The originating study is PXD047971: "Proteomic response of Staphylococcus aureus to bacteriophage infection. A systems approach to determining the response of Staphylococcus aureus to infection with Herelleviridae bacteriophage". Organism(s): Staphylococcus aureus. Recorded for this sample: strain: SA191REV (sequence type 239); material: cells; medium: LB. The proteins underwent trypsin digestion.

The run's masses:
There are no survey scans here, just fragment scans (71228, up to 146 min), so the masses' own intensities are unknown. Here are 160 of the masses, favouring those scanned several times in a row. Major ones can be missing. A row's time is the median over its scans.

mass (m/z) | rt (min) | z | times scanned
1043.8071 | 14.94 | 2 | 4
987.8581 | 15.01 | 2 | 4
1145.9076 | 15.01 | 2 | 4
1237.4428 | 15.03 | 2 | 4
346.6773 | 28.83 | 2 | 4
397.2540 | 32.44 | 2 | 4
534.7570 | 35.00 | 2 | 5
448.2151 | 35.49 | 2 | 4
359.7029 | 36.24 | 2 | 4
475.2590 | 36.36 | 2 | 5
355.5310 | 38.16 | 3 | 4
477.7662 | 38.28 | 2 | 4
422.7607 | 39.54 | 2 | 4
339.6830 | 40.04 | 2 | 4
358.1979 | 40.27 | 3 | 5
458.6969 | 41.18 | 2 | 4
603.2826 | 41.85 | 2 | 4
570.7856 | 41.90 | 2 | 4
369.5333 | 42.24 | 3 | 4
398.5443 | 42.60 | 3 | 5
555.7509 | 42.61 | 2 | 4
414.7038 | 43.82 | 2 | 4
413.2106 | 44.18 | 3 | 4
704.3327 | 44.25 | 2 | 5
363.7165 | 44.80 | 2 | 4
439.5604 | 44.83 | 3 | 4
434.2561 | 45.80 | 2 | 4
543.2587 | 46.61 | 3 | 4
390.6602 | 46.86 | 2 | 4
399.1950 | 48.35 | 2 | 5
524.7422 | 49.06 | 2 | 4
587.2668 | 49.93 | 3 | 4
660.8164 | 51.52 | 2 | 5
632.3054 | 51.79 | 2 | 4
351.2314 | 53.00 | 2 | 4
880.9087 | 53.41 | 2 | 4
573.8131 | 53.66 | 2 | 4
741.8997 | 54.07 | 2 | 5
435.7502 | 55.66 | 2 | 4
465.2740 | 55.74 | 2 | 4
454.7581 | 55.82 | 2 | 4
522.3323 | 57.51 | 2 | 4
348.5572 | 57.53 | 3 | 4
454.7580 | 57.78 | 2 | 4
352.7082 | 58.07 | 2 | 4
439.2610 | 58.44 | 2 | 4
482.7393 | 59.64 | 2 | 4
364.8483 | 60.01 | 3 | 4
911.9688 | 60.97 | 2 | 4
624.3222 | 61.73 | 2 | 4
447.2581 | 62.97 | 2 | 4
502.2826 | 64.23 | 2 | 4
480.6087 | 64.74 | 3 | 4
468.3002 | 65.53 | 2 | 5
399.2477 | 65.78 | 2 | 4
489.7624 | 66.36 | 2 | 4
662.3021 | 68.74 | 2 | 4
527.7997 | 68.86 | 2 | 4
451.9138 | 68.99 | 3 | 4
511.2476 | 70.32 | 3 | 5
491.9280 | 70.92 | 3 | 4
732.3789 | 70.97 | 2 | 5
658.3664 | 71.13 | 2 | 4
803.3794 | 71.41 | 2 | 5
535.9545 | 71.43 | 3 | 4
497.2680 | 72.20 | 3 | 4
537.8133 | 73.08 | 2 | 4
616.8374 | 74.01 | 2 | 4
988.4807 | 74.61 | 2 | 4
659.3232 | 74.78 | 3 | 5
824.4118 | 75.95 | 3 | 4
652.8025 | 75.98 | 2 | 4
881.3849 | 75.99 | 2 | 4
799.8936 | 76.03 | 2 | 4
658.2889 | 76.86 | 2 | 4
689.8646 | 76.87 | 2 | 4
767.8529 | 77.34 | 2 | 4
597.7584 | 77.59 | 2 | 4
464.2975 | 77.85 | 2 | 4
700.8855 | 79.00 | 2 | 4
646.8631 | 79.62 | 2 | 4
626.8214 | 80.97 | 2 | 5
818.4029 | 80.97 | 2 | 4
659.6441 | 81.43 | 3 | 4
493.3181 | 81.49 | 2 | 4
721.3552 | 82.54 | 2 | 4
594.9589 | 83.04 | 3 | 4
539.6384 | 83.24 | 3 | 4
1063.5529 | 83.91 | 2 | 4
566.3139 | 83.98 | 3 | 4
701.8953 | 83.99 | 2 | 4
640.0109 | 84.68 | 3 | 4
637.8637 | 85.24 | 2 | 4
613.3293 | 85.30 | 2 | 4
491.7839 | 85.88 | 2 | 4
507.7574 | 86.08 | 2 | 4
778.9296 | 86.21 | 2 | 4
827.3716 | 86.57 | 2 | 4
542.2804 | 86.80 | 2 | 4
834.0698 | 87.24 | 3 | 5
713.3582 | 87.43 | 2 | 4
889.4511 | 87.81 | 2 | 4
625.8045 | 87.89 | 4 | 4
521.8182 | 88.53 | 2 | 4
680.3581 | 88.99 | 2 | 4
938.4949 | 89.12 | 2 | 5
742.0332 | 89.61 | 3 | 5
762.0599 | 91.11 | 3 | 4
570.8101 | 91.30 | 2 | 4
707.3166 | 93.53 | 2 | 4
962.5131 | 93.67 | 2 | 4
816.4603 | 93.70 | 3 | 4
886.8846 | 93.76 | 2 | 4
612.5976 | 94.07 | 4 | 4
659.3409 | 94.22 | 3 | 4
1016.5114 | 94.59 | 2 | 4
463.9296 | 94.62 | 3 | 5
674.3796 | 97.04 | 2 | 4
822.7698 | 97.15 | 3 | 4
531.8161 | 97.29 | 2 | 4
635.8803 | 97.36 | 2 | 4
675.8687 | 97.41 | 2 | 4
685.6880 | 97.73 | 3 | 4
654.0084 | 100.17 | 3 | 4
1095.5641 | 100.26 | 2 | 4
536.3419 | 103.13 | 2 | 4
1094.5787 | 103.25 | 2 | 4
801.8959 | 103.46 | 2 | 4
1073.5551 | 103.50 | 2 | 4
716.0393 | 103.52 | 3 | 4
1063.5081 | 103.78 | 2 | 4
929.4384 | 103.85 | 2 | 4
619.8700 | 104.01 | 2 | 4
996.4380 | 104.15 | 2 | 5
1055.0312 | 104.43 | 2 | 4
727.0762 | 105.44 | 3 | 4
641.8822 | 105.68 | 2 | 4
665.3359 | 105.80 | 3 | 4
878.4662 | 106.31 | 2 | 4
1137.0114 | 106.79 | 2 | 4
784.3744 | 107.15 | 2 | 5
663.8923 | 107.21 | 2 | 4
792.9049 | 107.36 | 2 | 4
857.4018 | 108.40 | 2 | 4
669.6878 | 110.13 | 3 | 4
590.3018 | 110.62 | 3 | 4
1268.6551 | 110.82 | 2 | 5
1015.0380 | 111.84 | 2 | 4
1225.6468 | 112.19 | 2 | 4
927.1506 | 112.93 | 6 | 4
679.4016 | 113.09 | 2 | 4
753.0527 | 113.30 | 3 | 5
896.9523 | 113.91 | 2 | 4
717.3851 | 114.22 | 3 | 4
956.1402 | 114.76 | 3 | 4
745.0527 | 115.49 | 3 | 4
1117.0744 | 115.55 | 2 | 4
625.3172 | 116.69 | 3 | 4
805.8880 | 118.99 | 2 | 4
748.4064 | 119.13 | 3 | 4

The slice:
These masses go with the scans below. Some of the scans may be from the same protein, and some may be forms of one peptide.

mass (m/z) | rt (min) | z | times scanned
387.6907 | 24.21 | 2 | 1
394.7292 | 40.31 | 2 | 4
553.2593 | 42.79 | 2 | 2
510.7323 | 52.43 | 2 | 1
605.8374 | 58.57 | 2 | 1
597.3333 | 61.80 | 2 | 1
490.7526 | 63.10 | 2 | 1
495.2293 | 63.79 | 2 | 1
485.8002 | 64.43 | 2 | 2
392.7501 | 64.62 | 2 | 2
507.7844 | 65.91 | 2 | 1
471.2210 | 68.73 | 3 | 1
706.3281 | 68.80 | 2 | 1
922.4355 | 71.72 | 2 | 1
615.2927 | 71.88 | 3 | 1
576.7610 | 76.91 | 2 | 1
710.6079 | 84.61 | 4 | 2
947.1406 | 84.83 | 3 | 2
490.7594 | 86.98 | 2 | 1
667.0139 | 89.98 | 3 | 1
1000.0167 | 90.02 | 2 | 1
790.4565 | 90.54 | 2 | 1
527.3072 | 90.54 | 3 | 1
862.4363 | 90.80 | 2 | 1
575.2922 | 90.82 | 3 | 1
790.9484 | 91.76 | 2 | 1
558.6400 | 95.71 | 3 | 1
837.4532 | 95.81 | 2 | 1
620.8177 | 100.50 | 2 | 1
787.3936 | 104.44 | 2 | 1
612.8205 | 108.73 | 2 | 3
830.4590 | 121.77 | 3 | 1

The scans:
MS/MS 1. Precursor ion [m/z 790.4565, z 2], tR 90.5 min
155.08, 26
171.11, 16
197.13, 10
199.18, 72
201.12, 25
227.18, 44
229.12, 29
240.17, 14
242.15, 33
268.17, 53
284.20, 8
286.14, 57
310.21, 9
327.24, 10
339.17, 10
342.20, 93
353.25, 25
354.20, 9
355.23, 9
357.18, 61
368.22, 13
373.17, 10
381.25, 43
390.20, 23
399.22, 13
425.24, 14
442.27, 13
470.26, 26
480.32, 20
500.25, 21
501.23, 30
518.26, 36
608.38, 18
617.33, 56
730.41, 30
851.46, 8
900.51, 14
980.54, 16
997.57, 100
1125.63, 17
Ion assignments:
390.20: y3
518.26: y4
617.33: y5
730.41: y6
900.51: y8
997.57: y9
1125.63: y11
227.18: b2
342.20: b3
373.17: y3-NH3
500.25: y4-H2O
501.23: y4-NH3
980.54: y9-NH3
199.18: a2
155.08: internal PG
171.11: internal LG
201.12: internal LD-CO
229.12: internal LD
242.15: internal LGA
268.17: internal PGI
284.20: internal GII
286.14: internal DLG
357.18: internal DLGA
381.25: internal PGII
399.22: internal LDLG
480.32: internal PGIIV
608.38: internal PGIIVQ
Match: LLDLGAPGIIVQNEK, 99%

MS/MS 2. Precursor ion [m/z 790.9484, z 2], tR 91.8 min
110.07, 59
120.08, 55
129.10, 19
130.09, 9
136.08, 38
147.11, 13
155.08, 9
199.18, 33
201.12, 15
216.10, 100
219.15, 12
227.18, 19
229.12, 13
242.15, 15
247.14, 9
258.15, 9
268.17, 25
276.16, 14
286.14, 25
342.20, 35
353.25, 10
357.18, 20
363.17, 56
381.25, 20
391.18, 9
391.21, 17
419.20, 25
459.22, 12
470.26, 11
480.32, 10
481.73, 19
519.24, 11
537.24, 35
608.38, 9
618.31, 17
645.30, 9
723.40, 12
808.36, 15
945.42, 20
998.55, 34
Against scan 1, the neutral mass is about 0.98 Da heavier. The peaks in common include scan 1's b2 and b3. Moved by the same mass: scan 1's y3 to 391.18, y4 to 519.24, y5 to 618.31, y9 to 998.55.
Ion assignments:
147.11: y1
276.16: y2
391.18: y3
519.24: y4
618.31: y5
998.55: y9
227.18: b2
342.20: b3
129.10: y1-H2O
130.09: y1-NH3
258.15: y2-H2O
199.18: a2
242.15: internal LGA
268.17: internal PGI
286.14: internal DLG
357.18: internal DLGA
381.25: internal PGII
480.32: internal PGIIV
608.38: internal PGIIVQ
Match: LLDLGAPGIIVQN[+0.9840]EK, 99%

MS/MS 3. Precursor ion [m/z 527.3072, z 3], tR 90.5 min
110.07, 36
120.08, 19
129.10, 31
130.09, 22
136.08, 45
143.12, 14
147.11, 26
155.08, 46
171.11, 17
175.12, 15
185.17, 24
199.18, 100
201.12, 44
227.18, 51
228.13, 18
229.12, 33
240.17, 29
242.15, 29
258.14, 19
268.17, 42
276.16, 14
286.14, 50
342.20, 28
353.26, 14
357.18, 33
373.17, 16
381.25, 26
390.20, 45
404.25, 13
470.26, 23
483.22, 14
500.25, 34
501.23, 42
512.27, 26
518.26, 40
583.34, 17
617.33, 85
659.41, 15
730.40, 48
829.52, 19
The same neutral mass as scan 1, at another charge and at about the same time. The peaks in common include scan 1's b2, b3, y3, y4, y5 and y6.
Ion assignments:
147.11: y1
276.16: y2
390.20: y3
518.26: y4
617.33: y5
730.40: y6
227.18: b2
342.20: b3
583.34: b6
129.10: y1-H2O
130.09: y1-NH3
258.14: y2-H2O
373.17: y3-NH3
500.25: y4-H2O
501.23: y4-NH3
199.18: a2
143.12: internal LG-CO
155.08: internal PG
171.11: internal LG
201.12: internal LD-CO
228.13: internal VQ
229.12: internal LD
242.15: internal LGA
268.17: internal PGI
286.14: internal DLG
357.18: internal DLGA
381.25: internal PGII
Match: LLDLGAPGIIVQNEK, 99%

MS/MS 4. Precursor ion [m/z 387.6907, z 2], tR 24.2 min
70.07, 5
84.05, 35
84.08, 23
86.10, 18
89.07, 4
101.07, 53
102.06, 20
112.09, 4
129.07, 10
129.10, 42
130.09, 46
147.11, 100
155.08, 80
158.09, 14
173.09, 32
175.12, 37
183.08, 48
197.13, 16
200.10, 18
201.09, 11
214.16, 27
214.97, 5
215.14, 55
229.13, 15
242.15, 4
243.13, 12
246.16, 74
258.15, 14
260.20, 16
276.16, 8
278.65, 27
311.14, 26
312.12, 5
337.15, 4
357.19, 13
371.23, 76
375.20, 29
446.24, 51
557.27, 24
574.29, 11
Ion assignments:
175.12: y1
246.16: y2
375.20: y3
446.24: y4
574.29: y5
201.09: b2
158.09: y1-NH3
229.13: y2-NH3
357.19: y3-H2O
557.27: y5-NH3
278.65: y5-H2O++
183.08: b2-H2O
311.14: b3-H2O
312.12: b3-NH3
102.06: a1
173.09: a2
84.05: immonium E-H2O
101.07: immonium Q
112.09: immonium R-NH3
Match: EAQAEAR, 99%

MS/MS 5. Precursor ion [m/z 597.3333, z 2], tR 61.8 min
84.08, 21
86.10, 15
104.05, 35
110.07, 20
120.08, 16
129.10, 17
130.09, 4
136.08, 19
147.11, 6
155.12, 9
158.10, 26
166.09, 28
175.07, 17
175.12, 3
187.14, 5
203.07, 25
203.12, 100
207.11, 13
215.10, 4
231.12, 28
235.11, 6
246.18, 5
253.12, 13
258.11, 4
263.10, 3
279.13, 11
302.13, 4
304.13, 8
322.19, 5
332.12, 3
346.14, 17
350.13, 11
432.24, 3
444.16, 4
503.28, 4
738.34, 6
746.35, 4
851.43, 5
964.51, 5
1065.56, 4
Ion assignments:
175.12: y1
322.19: y2
738.34: y6
851.43: y7
964.51: y8
1065.56: y9
84.08: immonium K-NH3
86.10: immonium L/I
120.08: immonium F
Match: KTLLSEAEFR, 90%

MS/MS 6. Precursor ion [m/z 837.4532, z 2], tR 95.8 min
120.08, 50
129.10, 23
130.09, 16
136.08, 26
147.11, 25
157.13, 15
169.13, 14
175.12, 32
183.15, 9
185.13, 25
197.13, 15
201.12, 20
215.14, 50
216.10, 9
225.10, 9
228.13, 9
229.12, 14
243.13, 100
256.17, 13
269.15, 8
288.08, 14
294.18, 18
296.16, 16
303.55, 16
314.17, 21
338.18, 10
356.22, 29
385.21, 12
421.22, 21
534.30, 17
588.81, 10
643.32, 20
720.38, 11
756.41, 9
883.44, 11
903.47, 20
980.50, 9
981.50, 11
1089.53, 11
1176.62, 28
Ion assignments:
147.11: y1
294.18: y2
643.32: y4
756.41: y5
980.50: y7
1176.62: y9
588.81: y9++
243.13: b2
356.22: b3
129.10: y1-H2O
130.09: y1-NH3
215.14: a2
157.13: internal LA-CO
169.13: internal PV-CO
185.13: internal LA
197.13: internal PV
225.10: internal SH
256.17: internal LAA
296.16: internal ELA-H2O
314.17: internal ELA
338.18: internal SHI
385.21: internal ELAA
421.22: internal PVSH
534.30: internal PVSHI
720.38: internal PVSHIW
120.08: immonium F
136.08: immonium Y
981.50: y7 isotope
Match: IELAAPVSHIWYFK, 99%

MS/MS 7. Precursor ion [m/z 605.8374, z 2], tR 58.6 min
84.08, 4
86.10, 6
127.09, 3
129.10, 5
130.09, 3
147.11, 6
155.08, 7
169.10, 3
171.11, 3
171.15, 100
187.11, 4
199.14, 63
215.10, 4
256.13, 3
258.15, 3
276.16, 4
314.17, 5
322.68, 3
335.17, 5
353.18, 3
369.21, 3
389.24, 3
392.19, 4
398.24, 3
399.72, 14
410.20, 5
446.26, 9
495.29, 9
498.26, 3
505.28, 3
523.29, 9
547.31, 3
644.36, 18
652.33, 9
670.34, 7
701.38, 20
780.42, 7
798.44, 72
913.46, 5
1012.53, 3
Ion assignments:
147.11: y1
276.16: y2
389.24: y3
446.26: y4
547.31: y5
644.36: y6
322.68: y6++
701.38: y7
798.44: y8
399.72: y8++
913.46: y9
1012.53: y10
199.14: b2
129.10: y1-H2O
130.09: y1-NH3
258.15: y2-H2O
314.17: y6-NH3++
780.42: y8-H2O
498.26: y10-NH3++
171.15: a2
127.09: internal PG-CO
155.08: internal PG
171.11: internal GL
187.11: internal VD-CO
215.10: internal VD
256.13: internal GPT
353.18: internal PGPT
369.21: internal PTGL
410.20: internal PGPTG
523.29: internal PGPTGL
84.08: immonium K-NH3
86.10: immonium L/I
Match: VVVDPGPTGLEK, 99%

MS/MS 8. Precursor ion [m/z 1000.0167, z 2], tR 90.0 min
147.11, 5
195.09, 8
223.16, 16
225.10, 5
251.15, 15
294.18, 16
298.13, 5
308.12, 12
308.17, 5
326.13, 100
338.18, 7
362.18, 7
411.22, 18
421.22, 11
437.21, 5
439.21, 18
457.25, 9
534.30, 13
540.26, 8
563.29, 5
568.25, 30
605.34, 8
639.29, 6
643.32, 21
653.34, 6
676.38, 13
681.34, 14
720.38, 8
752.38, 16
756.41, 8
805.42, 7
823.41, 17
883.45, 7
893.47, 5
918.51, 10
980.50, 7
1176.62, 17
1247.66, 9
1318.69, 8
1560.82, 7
Relative to scan 6, the neutral mass is about 325.13 Da heavier. The peaks in common include that scan's y1, y2, y4, y5, y7 and y9. Shifted by that mass: scan 6's b2 to 568.25 (b5 here), b3 to 681.34 (b6 here).
Ion assignments:
147.11: y1
294.18: y2
457.25: y3
643.32: y4
756.41: y5
893.47: y6
980.50: y7
1176.62: y9
1247.66: y10
1318.69: y11
1560.82: y13
326.13: b3
439.21: b4
568.25: b5
681.34: b6
752.38: b7
823.41: b8
308.12: b3-H2O
298.13: a3
411.22: a4
540.26: a5
653.34: a6
195.09: internal GH
223.16: internal HI-CO
225.10: internal SH
251.15: internal HI
308.17: internal GHI
338.18: internal SHI
421.22: internal PVSH
437.21: internal GHIE
534.30: internal PVSHI
720.38: internal PVSHIW
Match: MGHIELAAPVSHIWYFK, 99%

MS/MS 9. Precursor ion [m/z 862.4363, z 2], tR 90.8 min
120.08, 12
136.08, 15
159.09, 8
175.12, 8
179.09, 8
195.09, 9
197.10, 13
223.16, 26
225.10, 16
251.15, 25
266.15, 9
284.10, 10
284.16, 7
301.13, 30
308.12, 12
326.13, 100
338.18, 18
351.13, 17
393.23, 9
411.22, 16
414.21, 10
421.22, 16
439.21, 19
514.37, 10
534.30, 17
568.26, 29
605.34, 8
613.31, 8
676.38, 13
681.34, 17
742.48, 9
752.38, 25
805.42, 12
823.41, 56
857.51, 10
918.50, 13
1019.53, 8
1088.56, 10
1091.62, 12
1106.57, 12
Compared with scan 8, this peptide measures about 275.16 Da lighter. Recurring here: that scan's b3, b4, b5, b6, b7 and b8.
Ion assignments:
326.13: b3
439.21: b4
568.26: b5
681.34: b6
752.38: b7
823.41: b8
1019.53: b10
1106.57: b11
308.12: b3-H2O
1088.56: b11-H2O
613.31: b12-H2O++
411.22: a4
195.09: internal GH
197.10: internal SH-CO
223.16: internal HI-CO
225.10: internal SH
251.15: internal HI
266.15: internal PVS-H2O
284.16: internal PVS
338.18: internal SHI
421.22: internal PVSH
534.30: internal PVSHI
136.08: immonium Y
159.09: immonium W
Match: MGHIELAAPVSHIWY, 99%

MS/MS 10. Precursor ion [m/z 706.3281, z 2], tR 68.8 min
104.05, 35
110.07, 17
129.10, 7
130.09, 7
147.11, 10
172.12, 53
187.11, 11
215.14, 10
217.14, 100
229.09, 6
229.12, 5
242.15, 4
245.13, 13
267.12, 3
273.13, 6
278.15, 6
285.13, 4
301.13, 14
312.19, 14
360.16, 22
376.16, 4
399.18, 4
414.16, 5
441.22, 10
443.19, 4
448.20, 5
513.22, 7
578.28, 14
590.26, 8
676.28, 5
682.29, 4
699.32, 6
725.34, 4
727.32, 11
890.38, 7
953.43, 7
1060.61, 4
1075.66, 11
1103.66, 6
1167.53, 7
Ion assignments:
147.11: y1
278.15: y2
441.22: y3
578.28: y4
725.34: y5
953.43: y7
1167.53: y9
245.13: b2
360.16: b3
129.10: y1-H2O
130.09: y1-NH3
217.14: a2
229.09: internal NN
229.12: internal ID
273.13: internal HY-CO
285.13: internal FH
301.13: internal HY
376.16: internal NNF
399.18: internal NFH
443.19: internal DVNN
448.20: internal FHY
513.22: internal NNFH
104.05: immonium M
110.07: immonium H
Match: MIDVNNFHYMK, 99%

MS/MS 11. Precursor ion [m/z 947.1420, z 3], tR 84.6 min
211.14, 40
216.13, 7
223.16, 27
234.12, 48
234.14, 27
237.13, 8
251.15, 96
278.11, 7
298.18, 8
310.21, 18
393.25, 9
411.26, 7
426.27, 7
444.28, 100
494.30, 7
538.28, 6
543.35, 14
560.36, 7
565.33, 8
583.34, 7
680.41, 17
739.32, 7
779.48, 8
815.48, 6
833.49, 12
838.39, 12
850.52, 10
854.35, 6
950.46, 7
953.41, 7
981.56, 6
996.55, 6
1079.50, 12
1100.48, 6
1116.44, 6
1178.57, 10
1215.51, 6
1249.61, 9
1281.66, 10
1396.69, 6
Ion assignments:
234.14: y2
444.28: y4
543.35: y5
680.41: y6
779.48: y7
850.52: y8
981.56: y9
1281.66: y12
1396.69: y13
251.15: b2
560.36: b5
833.49: b8
996.55: b9
216.13: y2-H2O
426.27: y4-H2O
815.48: b8-H2O
223.16: a2
211.14: internal PL
237.13: internal VH
278.11: internal YN
298.18: internal PLS
310.21: internal PLV
411.26: internal PLVT
583.34: internal PLVTTA
Match: LHPLVTTAYNADFDGDQMAVHVPLSK, 99%
Apparently also in the isolation window: SLEEGQAVEFEVVEGDR [z=2] - y8 950.46, y9 1079.50, y10 1178.57, y11 1249.61

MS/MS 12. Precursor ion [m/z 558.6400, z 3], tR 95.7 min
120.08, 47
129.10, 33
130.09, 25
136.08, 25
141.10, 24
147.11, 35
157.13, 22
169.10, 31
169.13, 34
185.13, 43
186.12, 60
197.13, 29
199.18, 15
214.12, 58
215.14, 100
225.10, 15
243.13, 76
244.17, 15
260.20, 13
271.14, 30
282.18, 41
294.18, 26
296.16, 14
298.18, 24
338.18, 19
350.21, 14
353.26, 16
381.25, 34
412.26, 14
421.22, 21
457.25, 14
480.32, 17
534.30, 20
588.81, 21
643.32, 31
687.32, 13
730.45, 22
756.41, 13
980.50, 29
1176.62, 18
Same neutral mass as scan 6, at another charge and at about the same time. Shared peaks include scan 6's b2, y1, y2, y4, y5, y7, y9 and y9++.
Ion assignments:
147.11: y1
294.18: y2
457.25: y3
643.32: y4
756.41: y5
980.50: y7
1176.62: y9
588.81: y9++
243.13: b2
129.10: y1-H2O
130.09: y1-NH3
215.14: a2
338.18: internal SHI
421.22: internal PVSH
534.30: internal PVSHI
120.08: immonium F
136.08: immonium Y
Match: IELAAPVSHIWYFK, 99%

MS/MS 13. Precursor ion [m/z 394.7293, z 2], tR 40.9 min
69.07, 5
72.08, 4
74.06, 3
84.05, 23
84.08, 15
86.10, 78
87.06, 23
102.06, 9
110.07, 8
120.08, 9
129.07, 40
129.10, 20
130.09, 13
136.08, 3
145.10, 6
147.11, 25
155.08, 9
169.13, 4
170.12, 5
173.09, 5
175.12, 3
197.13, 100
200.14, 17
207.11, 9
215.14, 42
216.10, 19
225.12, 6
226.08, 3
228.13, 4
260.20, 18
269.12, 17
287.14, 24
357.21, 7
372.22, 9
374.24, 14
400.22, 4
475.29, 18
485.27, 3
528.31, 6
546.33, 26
Ion assignments:
147.11: y1
260.20: y2
374.24: y3
475.29: y4
546.33: y5
129.10: y1-H2O
130.09: y1-NH3
357.21: y3-NH3
528.31: y5-H2O
225.12: b2-H2O
102.06: a1
215.14: a2
269.12: internal ATN-H2O
287.14: internal ATN
400.22: internal IATN
74.06: immonium T
84.05: immonium E-H2O
84.08: immonium K-NH3
86.10: immonium L/I
87.06: immonium N
Match: EIATNIK, 95%

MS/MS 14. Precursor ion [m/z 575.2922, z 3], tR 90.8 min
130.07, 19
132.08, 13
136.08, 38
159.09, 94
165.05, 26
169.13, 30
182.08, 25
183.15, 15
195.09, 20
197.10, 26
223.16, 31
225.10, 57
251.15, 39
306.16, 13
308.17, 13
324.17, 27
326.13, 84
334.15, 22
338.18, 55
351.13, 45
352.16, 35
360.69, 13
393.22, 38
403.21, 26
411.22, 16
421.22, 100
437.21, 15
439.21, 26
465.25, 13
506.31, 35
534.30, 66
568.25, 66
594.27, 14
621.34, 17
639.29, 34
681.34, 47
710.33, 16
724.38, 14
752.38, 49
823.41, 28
Same neutral mass as scan 9, at another charge and at about the same time. The peaks in common include scan 9's b3, b4, b5, b6, b7 and b8.
Ion assignments:
182.08: y1
326.13: b3
439.21: b4
568.25: b5
681.34: b6
752.38: b7
823.41: b8
403.21: b8-H2O++
411.22: a4
724.38: a7
306.16: internal VSH-H2O
308.17: internal GHI
324.17: internal VSH
338.18: internal SHI
421.22: internal PVSH
437.21: internal GHIE
534.30: internal PVSHI
136.08: immonium Y
159.09: immonium W
Match: MGHIELAAPVSHIWY, 99%

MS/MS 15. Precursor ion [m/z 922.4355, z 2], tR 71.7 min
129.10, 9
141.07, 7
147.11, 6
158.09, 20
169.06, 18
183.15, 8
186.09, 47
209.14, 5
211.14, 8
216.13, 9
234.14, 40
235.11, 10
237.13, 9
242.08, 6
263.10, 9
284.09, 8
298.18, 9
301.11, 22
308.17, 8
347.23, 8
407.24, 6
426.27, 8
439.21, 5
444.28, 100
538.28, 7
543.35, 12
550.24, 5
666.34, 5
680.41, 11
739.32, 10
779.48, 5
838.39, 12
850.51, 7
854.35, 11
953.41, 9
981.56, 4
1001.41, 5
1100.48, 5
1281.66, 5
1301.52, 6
Against scan 11, this peptide measures about 995.55 Da lighter. The peaks in common include scan 11's y2, y4, y5, y6, y7, y8, y9 and y12.
Ion assignments:
147.11: y1
234.14: y2
347.23: y3
444.28: y4
543.35: y5
680.41: y6
779.48: y7
850.51: y8
981.56: y9
1281.66: y12
186.09: b2
301.11: b3
1301.52: b12
129.10: y1-H2O
216.13: y2-H2O
426.27: y4-H2O
169.06: b2-NH3
284.09: b3-NH3
158.09: a2
183.15: internal PL-CO
209.14: internal VH-CO
211.14: internal PL
235.11: internal DF-CO
237.13: internal VH
263.10: internal DF
298.18: internal PLS
308.17: internal AVH
407.24: internal AVHV
439.21: internal MAVH
Match: NADFDGDQMAVHVPLSK, 99%

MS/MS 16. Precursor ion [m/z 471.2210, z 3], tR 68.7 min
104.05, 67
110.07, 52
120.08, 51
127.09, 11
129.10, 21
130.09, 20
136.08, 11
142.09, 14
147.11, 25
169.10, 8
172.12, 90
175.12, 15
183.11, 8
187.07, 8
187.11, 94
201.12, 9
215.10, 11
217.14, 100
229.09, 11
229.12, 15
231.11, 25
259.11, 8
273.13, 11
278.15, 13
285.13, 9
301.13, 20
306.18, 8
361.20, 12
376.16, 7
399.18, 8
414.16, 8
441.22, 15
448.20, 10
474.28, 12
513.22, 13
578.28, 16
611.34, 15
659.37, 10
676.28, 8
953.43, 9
Same neutral mass as scan 10, at another charge and at about the same time. The peaks in common include scan 10's y1, y2, y3, y4 and y7.
Ion assignments:
147.11: y1
278.15: y2
441.22: y3
578.28: y4
953.43: y7
129.10: y1-H2O
130.09: y1-NH3
217.14: a2
187.11: internal DV-CO
201.12: internal ID-CO
215.10: internal DV
229.09: internal NN
229.12: internal ID
273.13: internal HY-CO
285.13: internal FH
301.13: internal HY
376.16: internal NNF
399.18: internal NFH
448.20: internal FHY
513.22: internal NNFH
104.05: immonium M
110.07: immonium H
120.08: immonium F
136.08: immonium Y
Match: MIDVNNFHYMK, 99%

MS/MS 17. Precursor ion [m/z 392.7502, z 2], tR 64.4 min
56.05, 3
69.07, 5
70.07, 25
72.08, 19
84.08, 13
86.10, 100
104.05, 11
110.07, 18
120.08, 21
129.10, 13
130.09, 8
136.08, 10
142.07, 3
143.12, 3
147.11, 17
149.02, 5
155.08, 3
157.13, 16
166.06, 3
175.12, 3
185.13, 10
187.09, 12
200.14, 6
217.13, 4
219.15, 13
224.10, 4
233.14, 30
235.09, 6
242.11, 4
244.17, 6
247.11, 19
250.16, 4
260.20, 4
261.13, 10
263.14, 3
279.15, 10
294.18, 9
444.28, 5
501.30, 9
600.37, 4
Ion assignments:
147.11: y1
260.20: y2
444.28: y4
501.30: y5
600.37: y6
185.13: b2
129.10: y1-H2O
130.09: y1-NH3
157.13: a2
155.08: internal GP
224.10: internal GPS-H2O
242.11: internal GPS
70.07: immonium P
72.08: immonium V
84.08: immonium K-NH3
86.10: immonium L/I
Match: IAVGPSLK, 99%

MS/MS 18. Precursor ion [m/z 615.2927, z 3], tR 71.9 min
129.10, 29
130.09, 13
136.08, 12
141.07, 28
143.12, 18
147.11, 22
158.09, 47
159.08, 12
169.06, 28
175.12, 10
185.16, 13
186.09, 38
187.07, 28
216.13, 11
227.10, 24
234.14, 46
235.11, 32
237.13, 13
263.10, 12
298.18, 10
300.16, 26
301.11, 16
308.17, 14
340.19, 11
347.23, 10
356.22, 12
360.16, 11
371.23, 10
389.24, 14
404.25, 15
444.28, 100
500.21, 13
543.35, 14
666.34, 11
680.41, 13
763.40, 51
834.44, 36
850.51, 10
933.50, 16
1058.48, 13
The same neutral mass as scan 15, at another charge and at about the same time. Recurring here: that scan's b3, y1, y2, y3, y4, y5, y6 and y8.
Ion assignments:
147.11: y1
234.14: y2
347.23: y3
444.28: y4
543.35: y5
680.41: y6
850.51: y8
186.09: b2
301.11: b3
129.10: y1-H2O
130.09: y1-NH3
216.13: y2-H2O
169.06: b2-NH3
158.09: a2
159.08: internal AD-CO
187.07: internal AD
235.11: internal DF-CO
237.13: internal VH
263.10: internal DF
298.18: internal PLS
308.17: internal AVH
Match: NADFDGDQMAVHVPLSK, 99%

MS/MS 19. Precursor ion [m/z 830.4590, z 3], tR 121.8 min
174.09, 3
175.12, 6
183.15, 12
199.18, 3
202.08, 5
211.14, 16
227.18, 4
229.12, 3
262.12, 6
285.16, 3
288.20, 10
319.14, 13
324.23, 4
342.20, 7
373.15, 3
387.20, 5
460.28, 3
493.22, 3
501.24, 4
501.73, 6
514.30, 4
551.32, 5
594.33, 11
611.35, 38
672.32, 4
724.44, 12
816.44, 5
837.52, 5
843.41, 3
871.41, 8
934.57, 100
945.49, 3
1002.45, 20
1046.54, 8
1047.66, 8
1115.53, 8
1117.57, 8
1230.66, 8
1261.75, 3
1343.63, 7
Ion assignments:
175.12: y1
288.20: y2
514.30: y4
611.35: y5
724.44: y6
837.52: y7
934.57: y8
1047.66: y9
1261.75: y11
202.08: b2
373.15: b4
501.24: b5
871.41: b8
1002.45: b9
501.73: b9++
1115.53: b10
1343.63: b12
672.32: b12++
594.33: y5-NH3
493.22: b9-NH3++
174.09: a2
843.41: a8
183.15: internal LP-CO
199.18: internal IL-CO
211.14: internal LP
227.18: internal IL
229.12: internal LD
324.23: internal LPI
342.20: internal ILD
387.20: internal SGNK
Match: NSGNKPSWMILDVLPIIPPEIR, 99%

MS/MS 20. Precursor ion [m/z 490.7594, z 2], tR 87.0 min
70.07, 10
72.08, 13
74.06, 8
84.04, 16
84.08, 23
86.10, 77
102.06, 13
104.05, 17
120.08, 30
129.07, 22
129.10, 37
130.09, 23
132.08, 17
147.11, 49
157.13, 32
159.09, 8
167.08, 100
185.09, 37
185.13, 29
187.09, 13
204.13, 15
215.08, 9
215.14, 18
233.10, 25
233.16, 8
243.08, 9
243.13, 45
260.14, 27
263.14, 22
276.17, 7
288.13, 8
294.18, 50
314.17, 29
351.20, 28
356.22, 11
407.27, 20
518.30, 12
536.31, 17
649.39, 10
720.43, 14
Ion assignments:
147.11: y1
294.18: y2
407.27: y3
536.31: y4
649.39: y5
720.43: y6
129.10: y1-H2O
130.09: y1-NH3
276.17: y2-H2O
518.30: y4-H2O
243.08: b2-H2O
102.06: a1
233.10: a2
157.13: internal AL-CO
185.13: internal AL
215.14: internal LE-CO
243.13: internal LE
314.17: internal ALE
356.22: internal LEL
84.04: immonium E-H2O
84.08: immonium K-NH3
86.10: immonium L/I
104.05: immonium M
120.08: immonium F
Match: EMALELFK, 99%

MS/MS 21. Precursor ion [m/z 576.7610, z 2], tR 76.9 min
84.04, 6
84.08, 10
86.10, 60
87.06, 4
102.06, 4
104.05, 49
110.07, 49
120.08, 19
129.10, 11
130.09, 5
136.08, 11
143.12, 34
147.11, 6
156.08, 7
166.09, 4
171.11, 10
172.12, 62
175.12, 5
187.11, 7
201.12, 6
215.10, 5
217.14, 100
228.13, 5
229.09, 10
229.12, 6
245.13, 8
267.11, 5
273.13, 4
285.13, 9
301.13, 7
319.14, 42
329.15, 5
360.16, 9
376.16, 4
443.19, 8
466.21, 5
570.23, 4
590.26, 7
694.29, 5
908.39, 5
Against scan 10, the neutral mass is about 259.13 Da lighter. Shared peaks include scan 10's b2 and b3. Moved by the same mass: scan 10's y4 to 319.14 (y2 here), y5 to 466.21 (y3 here), y7 to 694.29 (y5 here), y9 to 908.39 (y7 here).
Ion assignments:
319.14: y2
466.21: y3
694.29: y5
908.39: y7
245.13: b2
360.16: b3
301.13: y2-H2O
217.14: a2
187.11: internal DV-CO
201.12: internal ID-CO
215.10: internal DV
229.09: internal NN
229.12: internal ID
285.13: internal FH
329.15: internal DVN
376.16: internal NNF
443.19: internal DVNN
86.10: immonium L/I
87.06: immonium N
104.05: immonium M
110.07: immonium H
120.08: immonium F
136.08: immonium Y
Match: MIDVNNFHY, 65%; or another sequence or form, 35%

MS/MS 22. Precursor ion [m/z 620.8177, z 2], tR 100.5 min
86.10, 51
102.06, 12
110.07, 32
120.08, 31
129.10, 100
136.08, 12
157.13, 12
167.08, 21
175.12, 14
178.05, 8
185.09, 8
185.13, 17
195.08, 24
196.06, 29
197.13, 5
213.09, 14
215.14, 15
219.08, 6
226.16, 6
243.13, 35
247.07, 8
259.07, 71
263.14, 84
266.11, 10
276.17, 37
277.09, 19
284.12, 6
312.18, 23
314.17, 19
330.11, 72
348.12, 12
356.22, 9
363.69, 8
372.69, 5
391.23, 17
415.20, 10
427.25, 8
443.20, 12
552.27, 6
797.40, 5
Ion assignments:
263.14: y2
391.23: y3
277.09: b2
348.12: b3
213.09: b2-CH4SO
259.07: b2-H2O
284.12: b3-CH4SO
330.11: b3-H2O
443.20: b4-H2O
102.06: a1
157.13: internal AL-CO
185.13: internal AL
215.14: internal LE-CO
219.08: internal M[+15.9949]A
226.16: internal KP
243.13: internal LE
276.17: internal FK
314.17: internal ALE
356.22: internal LEL
427.25: internal ALEL
86.10: immonium L/I
120.08: immonium F
Match: EM[+15.9949]ALELFKPF, 60%; or another sequence or form, 40%

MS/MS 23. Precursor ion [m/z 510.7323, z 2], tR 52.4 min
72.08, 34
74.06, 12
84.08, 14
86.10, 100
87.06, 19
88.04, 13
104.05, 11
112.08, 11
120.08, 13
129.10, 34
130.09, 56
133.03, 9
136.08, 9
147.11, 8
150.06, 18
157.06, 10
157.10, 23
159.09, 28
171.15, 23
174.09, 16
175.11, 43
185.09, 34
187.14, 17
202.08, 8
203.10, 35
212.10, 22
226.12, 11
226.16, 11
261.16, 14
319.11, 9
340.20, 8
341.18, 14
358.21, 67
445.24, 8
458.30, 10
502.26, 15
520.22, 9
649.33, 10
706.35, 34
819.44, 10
Ion assignments:
150.06: y1
520.22: y4
202.08: b2
87.06: a1
174.09: a2
84.08: immonium K-NH3
104.05: immonium M
159.09: immonium W
Match: NSGNKPSWM, 60%; or another sequence or form, 40%

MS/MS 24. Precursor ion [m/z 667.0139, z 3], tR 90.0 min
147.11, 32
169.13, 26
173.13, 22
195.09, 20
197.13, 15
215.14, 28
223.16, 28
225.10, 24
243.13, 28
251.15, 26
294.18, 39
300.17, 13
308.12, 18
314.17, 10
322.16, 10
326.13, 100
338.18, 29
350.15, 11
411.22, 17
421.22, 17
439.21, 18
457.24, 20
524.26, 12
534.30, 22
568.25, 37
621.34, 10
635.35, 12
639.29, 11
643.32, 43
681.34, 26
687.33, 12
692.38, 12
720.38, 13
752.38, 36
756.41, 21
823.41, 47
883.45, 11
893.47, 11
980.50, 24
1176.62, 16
Same neutral mass as scan 8, at another charge and at about the same time. Shared peaks include that scan's y1, y2, y3, y4, y5, y6, y7 and y9.
Ion assignments:
147.11: y1
294.18: y2
457.24: y3
643.32: y4
756.41: y5
893.47: y6
980.50: y7
1176.62: y9
326.13: b3
439.21: b4
568.25: b5
681.34: b6
752.38: b7
823.41: b8
308.12: b3-H2O
411.22: a4
169.13: internal PV-CO
195.09: internal GH
197.13: internal PV
215.14: internal IE-CO
223.16: internal HI-CO
225.10: internal SH
243.13: internal IE
251.15: internal HI
300.17: internal IW
314.17: internal ELA
322.16: internal WY-CO
338.18: internal SHI
350.15: internal WY
421.22: internal PVSH
524.26: internal SHIW
534.30: internal PVSHI
720.38: internal PVSHIW
Match: MGHIELAAPVSHIWYFK, 99%

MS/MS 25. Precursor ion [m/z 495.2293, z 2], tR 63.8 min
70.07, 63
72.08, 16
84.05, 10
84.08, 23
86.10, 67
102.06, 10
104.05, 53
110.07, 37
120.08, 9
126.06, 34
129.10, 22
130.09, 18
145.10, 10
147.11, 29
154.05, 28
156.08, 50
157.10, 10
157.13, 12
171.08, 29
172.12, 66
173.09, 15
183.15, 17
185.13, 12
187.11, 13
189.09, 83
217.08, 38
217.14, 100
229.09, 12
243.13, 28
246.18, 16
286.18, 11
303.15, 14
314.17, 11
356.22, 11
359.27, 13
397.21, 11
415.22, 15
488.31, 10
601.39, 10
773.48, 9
Ion assignments: -
Match: unidentified

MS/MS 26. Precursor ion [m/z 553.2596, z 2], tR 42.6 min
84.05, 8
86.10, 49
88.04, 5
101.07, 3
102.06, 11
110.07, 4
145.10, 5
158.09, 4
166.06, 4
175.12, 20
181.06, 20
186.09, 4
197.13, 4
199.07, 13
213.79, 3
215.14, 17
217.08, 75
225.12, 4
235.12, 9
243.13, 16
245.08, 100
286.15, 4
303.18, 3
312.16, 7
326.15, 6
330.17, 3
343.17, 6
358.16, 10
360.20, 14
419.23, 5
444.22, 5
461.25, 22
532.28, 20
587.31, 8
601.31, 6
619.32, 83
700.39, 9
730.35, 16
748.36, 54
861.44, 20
Ion assignments:
175.12: y1
303.18: y2
360.20: y3
461.25: y4
532.28: y5
619.32: y6
748.36: y7
861.44: y8
245.08: b2
358.16: b3
158.09: y1-NH3
286.15: y2-NH3
343.17: y3-NH3
444.22: y4-NH3
601.31: y6-H2O
730.35: y7-H2O
88.04: a1
217.08: a2
330.17: a3
186.09: internal GQ
215.14: internal EL-CO
225.12: internal EL-H2O
243.13: internal EL
84.05: immonium E-H2O
86.10: immonium L/I
101.07: immonium Q
102.06: immonium E
Match: DELESATGQR, 99%

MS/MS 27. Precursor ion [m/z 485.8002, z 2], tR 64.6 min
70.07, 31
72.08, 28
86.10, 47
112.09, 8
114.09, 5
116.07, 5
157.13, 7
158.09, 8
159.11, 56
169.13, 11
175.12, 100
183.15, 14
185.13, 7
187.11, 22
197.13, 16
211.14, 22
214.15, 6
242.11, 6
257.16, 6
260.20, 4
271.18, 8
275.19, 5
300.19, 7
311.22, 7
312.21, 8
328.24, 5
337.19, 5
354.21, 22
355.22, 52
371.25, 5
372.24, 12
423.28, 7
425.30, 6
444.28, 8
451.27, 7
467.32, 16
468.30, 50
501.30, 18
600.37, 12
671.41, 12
Against scan 17, the neutral mass is about 186.10 Da heavier. Recurring here: that scan's y2, y4, y5 and y6.
Ion assignments:
260.20: y2
444.28: y4
501.30: y5
600.37: y6
671.41: y7
187.11: b2
300.19: b3
159.11: a2
242.11: internal GPS
70.07: immonium P
72.08: immonium V
86.10: immonium L/I
Match: SVIAVGPSLK, 99%

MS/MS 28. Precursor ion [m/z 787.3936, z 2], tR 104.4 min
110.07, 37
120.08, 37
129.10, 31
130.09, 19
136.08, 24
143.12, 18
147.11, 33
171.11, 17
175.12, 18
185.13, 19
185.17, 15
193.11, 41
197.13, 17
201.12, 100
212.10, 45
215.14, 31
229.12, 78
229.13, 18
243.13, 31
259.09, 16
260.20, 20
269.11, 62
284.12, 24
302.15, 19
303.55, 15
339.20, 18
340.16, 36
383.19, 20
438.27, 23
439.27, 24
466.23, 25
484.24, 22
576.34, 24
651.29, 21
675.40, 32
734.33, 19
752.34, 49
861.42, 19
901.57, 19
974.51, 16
Ion assignments:
147.11: y1
260.20: y2
861.42: y7
974.51: y8
229.12: b2
129.10: y1-H2O
130.09: y1-NH3
201.12: a2
Match: DLLEEIDLDEELK, 90%

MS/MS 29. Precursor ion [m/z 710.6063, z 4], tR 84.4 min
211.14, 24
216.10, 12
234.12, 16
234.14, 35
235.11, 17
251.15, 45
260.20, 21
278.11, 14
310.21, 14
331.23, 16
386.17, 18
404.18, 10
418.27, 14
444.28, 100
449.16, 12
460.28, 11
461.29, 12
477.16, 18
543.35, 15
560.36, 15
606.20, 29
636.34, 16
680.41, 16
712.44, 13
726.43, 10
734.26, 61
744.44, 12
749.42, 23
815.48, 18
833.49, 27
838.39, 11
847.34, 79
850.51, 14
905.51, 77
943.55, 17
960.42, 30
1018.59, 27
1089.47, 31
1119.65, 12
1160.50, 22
The same neutral mass as scan 11, in a different charge state and at about the same time. The peaks in common include scan 11's b2, b5, b8, y2, y4, y5, y6 and y8.
Ion assignments:
234.14: y2
444.28: y4
543.35: y5
680.41: y6
850.51: y8
251.15: b2
461.29: b4
560.36: b5
833.49: b8
744.44: b7-H2O
815.48: b8-H2O
310.21: internal PLV
Match: LHPLVTTAYNADFDGDQMAVHVPLSK, 90%

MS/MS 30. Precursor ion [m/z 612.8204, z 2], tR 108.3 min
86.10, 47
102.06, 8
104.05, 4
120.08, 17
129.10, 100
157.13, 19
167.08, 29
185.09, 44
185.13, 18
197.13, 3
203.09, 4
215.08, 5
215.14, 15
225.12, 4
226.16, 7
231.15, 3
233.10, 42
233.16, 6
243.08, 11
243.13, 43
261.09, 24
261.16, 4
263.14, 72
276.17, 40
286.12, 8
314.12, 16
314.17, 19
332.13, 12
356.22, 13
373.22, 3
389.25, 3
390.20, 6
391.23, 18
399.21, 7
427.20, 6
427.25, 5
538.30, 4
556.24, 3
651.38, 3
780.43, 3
Compared with scan 20, this peptide measures about 244.12 Da heavier. Shifted by that mass: that scan's y1 to 391.23 (y3 here), y2 to 538.30 (y4 here), y3 to 651.38 (y5 here), y4 to 780.43 (y6 here).
Ion assignments:
263.14: y2
391.23: y3
538.30: y4
651.38: y5
780.43: y6
261.09: b2
332.13: b3
373.22: y3-H2O
243.08: b2-H2O
314.12: b3-H2O
427.20: b4-H2O
556.24: b5-H2O
102.06: a1
233.10: a2
157.13: internal AL-CO
185.13: internal AL
203.09: internal MA
215.14: internal LE-CO
225.12: internal LE-H2O
226.16: internal KP
233.16: internal LF-CO
243.13: internal LE
261.16: internal LF
276.17: internal FK
314.17: internal ALE
356.22: internal LEL
389.25: internal LFK
390.20: internal ELF
427.25: internal ALEL
86.10: immonium L/I
104.05: immonium M
120.08: immonium F
Match: EMALELFKPF, 99%

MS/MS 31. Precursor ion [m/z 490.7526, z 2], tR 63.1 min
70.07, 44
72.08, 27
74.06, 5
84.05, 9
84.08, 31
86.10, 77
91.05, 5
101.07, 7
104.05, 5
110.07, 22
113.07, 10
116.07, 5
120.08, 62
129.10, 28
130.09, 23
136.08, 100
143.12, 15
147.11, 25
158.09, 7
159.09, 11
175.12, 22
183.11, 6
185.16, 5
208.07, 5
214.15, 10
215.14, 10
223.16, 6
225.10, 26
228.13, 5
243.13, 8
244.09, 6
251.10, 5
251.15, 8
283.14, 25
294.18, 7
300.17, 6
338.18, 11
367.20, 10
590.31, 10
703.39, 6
Ion assignments:
147.11: y1
294.18: y2
225.10: b2
338.18: b3
129.10: y1-H2O
130.09: y1-NH3
223.16: internal HI-CO
251.15: internal HI
300.17: internal IW
84.08: immonium K-NH3
86.10: immonium L/I
110.07: immonium H
120.08: immonium F
136.08: immonium Y
159.09: immonium W
Match: SHIWYFK, 85%; or another sequence or form, 15%

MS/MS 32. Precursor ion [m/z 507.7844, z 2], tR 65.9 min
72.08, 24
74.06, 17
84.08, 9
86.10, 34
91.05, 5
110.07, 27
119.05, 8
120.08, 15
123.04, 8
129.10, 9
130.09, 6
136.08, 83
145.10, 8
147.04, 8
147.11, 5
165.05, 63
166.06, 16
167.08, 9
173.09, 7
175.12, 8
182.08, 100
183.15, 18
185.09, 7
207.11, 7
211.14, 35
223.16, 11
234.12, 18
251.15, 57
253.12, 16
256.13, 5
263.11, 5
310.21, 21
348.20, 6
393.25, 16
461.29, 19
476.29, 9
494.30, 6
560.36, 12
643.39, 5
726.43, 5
Relative to scan 29, this peptide measures about 1824.84 Da lighter. The peaks in common include that scan's b2, b4 and b5.
Ion assignments:
182.08: y1
253.12: y2
251.15: b2
348.20: b3
461.29: b4
560.36: b5
643.39: b6-H2O
223.16: a2
145.10: internal TA-CO
173.09: internal TA
183.15: internal PL-CO
211.14: internal PL
310.21: internal PLV
72.08: immonium V
74.06: immonium T
86.10: immonium L/I
110.07: immonium H
136.08: immonium Y
Match: LHPLVTTAY, 99%

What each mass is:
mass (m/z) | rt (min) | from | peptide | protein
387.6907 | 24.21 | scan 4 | EAQAEAR | rpoC
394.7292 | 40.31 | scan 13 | EIATNIK | rpoC
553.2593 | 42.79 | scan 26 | DELESATGQR | rpoC
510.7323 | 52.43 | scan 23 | NSGNKPSWM (uncertain) | rpoC, if the peptide is right
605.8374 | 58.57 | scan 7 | VVVDPGPTGLEK | rpoC
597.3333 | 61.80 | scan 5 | KTLLSEAEFR | rpoC
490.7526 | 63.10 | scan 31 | SHIWYFK | rpoC
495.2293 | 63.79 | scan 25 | unlabelled | -
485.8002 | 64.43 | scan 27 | SVIAVGPSLK | rpoC
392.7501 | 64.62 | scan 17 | IAVGPSLK | rpoC
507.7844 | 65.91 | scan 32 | LHPLVTTAY | rpoC
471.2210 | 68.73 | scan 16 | MIDVNNFHYMK | rpoC
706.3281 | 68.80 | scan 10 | MIDVNNFHYMK | rpoC
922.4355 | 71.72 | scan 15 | NADFDGDQMAVHVPLSK | rpoC
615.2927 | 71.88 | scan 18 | NADFDGDQMAVHVPLSK | rpoC
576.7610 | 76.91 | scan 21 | MIDVNNFHY (uncertain) | rpoC, if the peptide is right
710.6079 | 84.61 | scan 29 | LHPLVTTAYNADFDGDQMAVHVPLSK | rpoC
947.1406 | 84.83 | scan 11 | LHPLVTTAYNADFDGDQMAVHVPLSK | rpoC
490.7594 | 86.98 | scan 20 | EMALELFK | rpoC
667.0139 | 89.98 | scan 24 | MGHIELAAPVSHIWYFK | rpoC
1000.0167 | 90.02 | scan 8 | MGHIELAAPVSHIWYFK | rpoC
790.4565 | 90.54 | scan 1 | LLDLGAPGIIVQNEK | rpoC
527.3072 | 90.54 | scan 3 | LLDLGAPGIIVQNEK | rpoC
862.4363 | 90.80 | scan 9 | MGHIELAAPVSHIWY | rpoC
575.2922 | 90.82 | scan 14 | MGHIELAAPVSHIWY | rpoC
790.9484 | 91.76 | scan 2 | LLDLGAPGIIVQN[+0.9840]EK | rpoC
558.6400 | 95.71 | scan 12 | IELAAPVSHIWYFK | rpoC
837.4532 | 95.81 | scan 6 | IELAAPVSHIWYFK | rpoC
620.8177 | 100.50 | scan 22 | EM[+15.9949]ALELFKPF (uncertain) | rpoC, if the peptide is right
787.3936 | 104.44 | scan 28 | DLLEEIDLDEELK | rpoC
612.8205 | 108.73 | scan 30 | EMALELFKPF | rpoC
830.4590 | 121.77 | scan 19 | NSGNKPSWMILDVLPIIPPEIR | rpoC

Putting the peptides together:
- Scans 1, 2, 3, 4, 5, 6, 7, 8, 9, 10, 11, 12, 13, 14, 15, 16, 17, 18, 19, 20, 24, 26, 27, 28, 29, 30, 31 and 32: 20 peptides of DNA-directed RNA polymerase subunit beta' (rpoC, P60284). These scans cover residues 1-11, 92-108, 135-156, 177-189, 193-202, 218-239, 271-285, 342-351, 360-369, 378-384 and 438-470 of its 1207 residues. Scans 21, 22 and 23 may belong here too.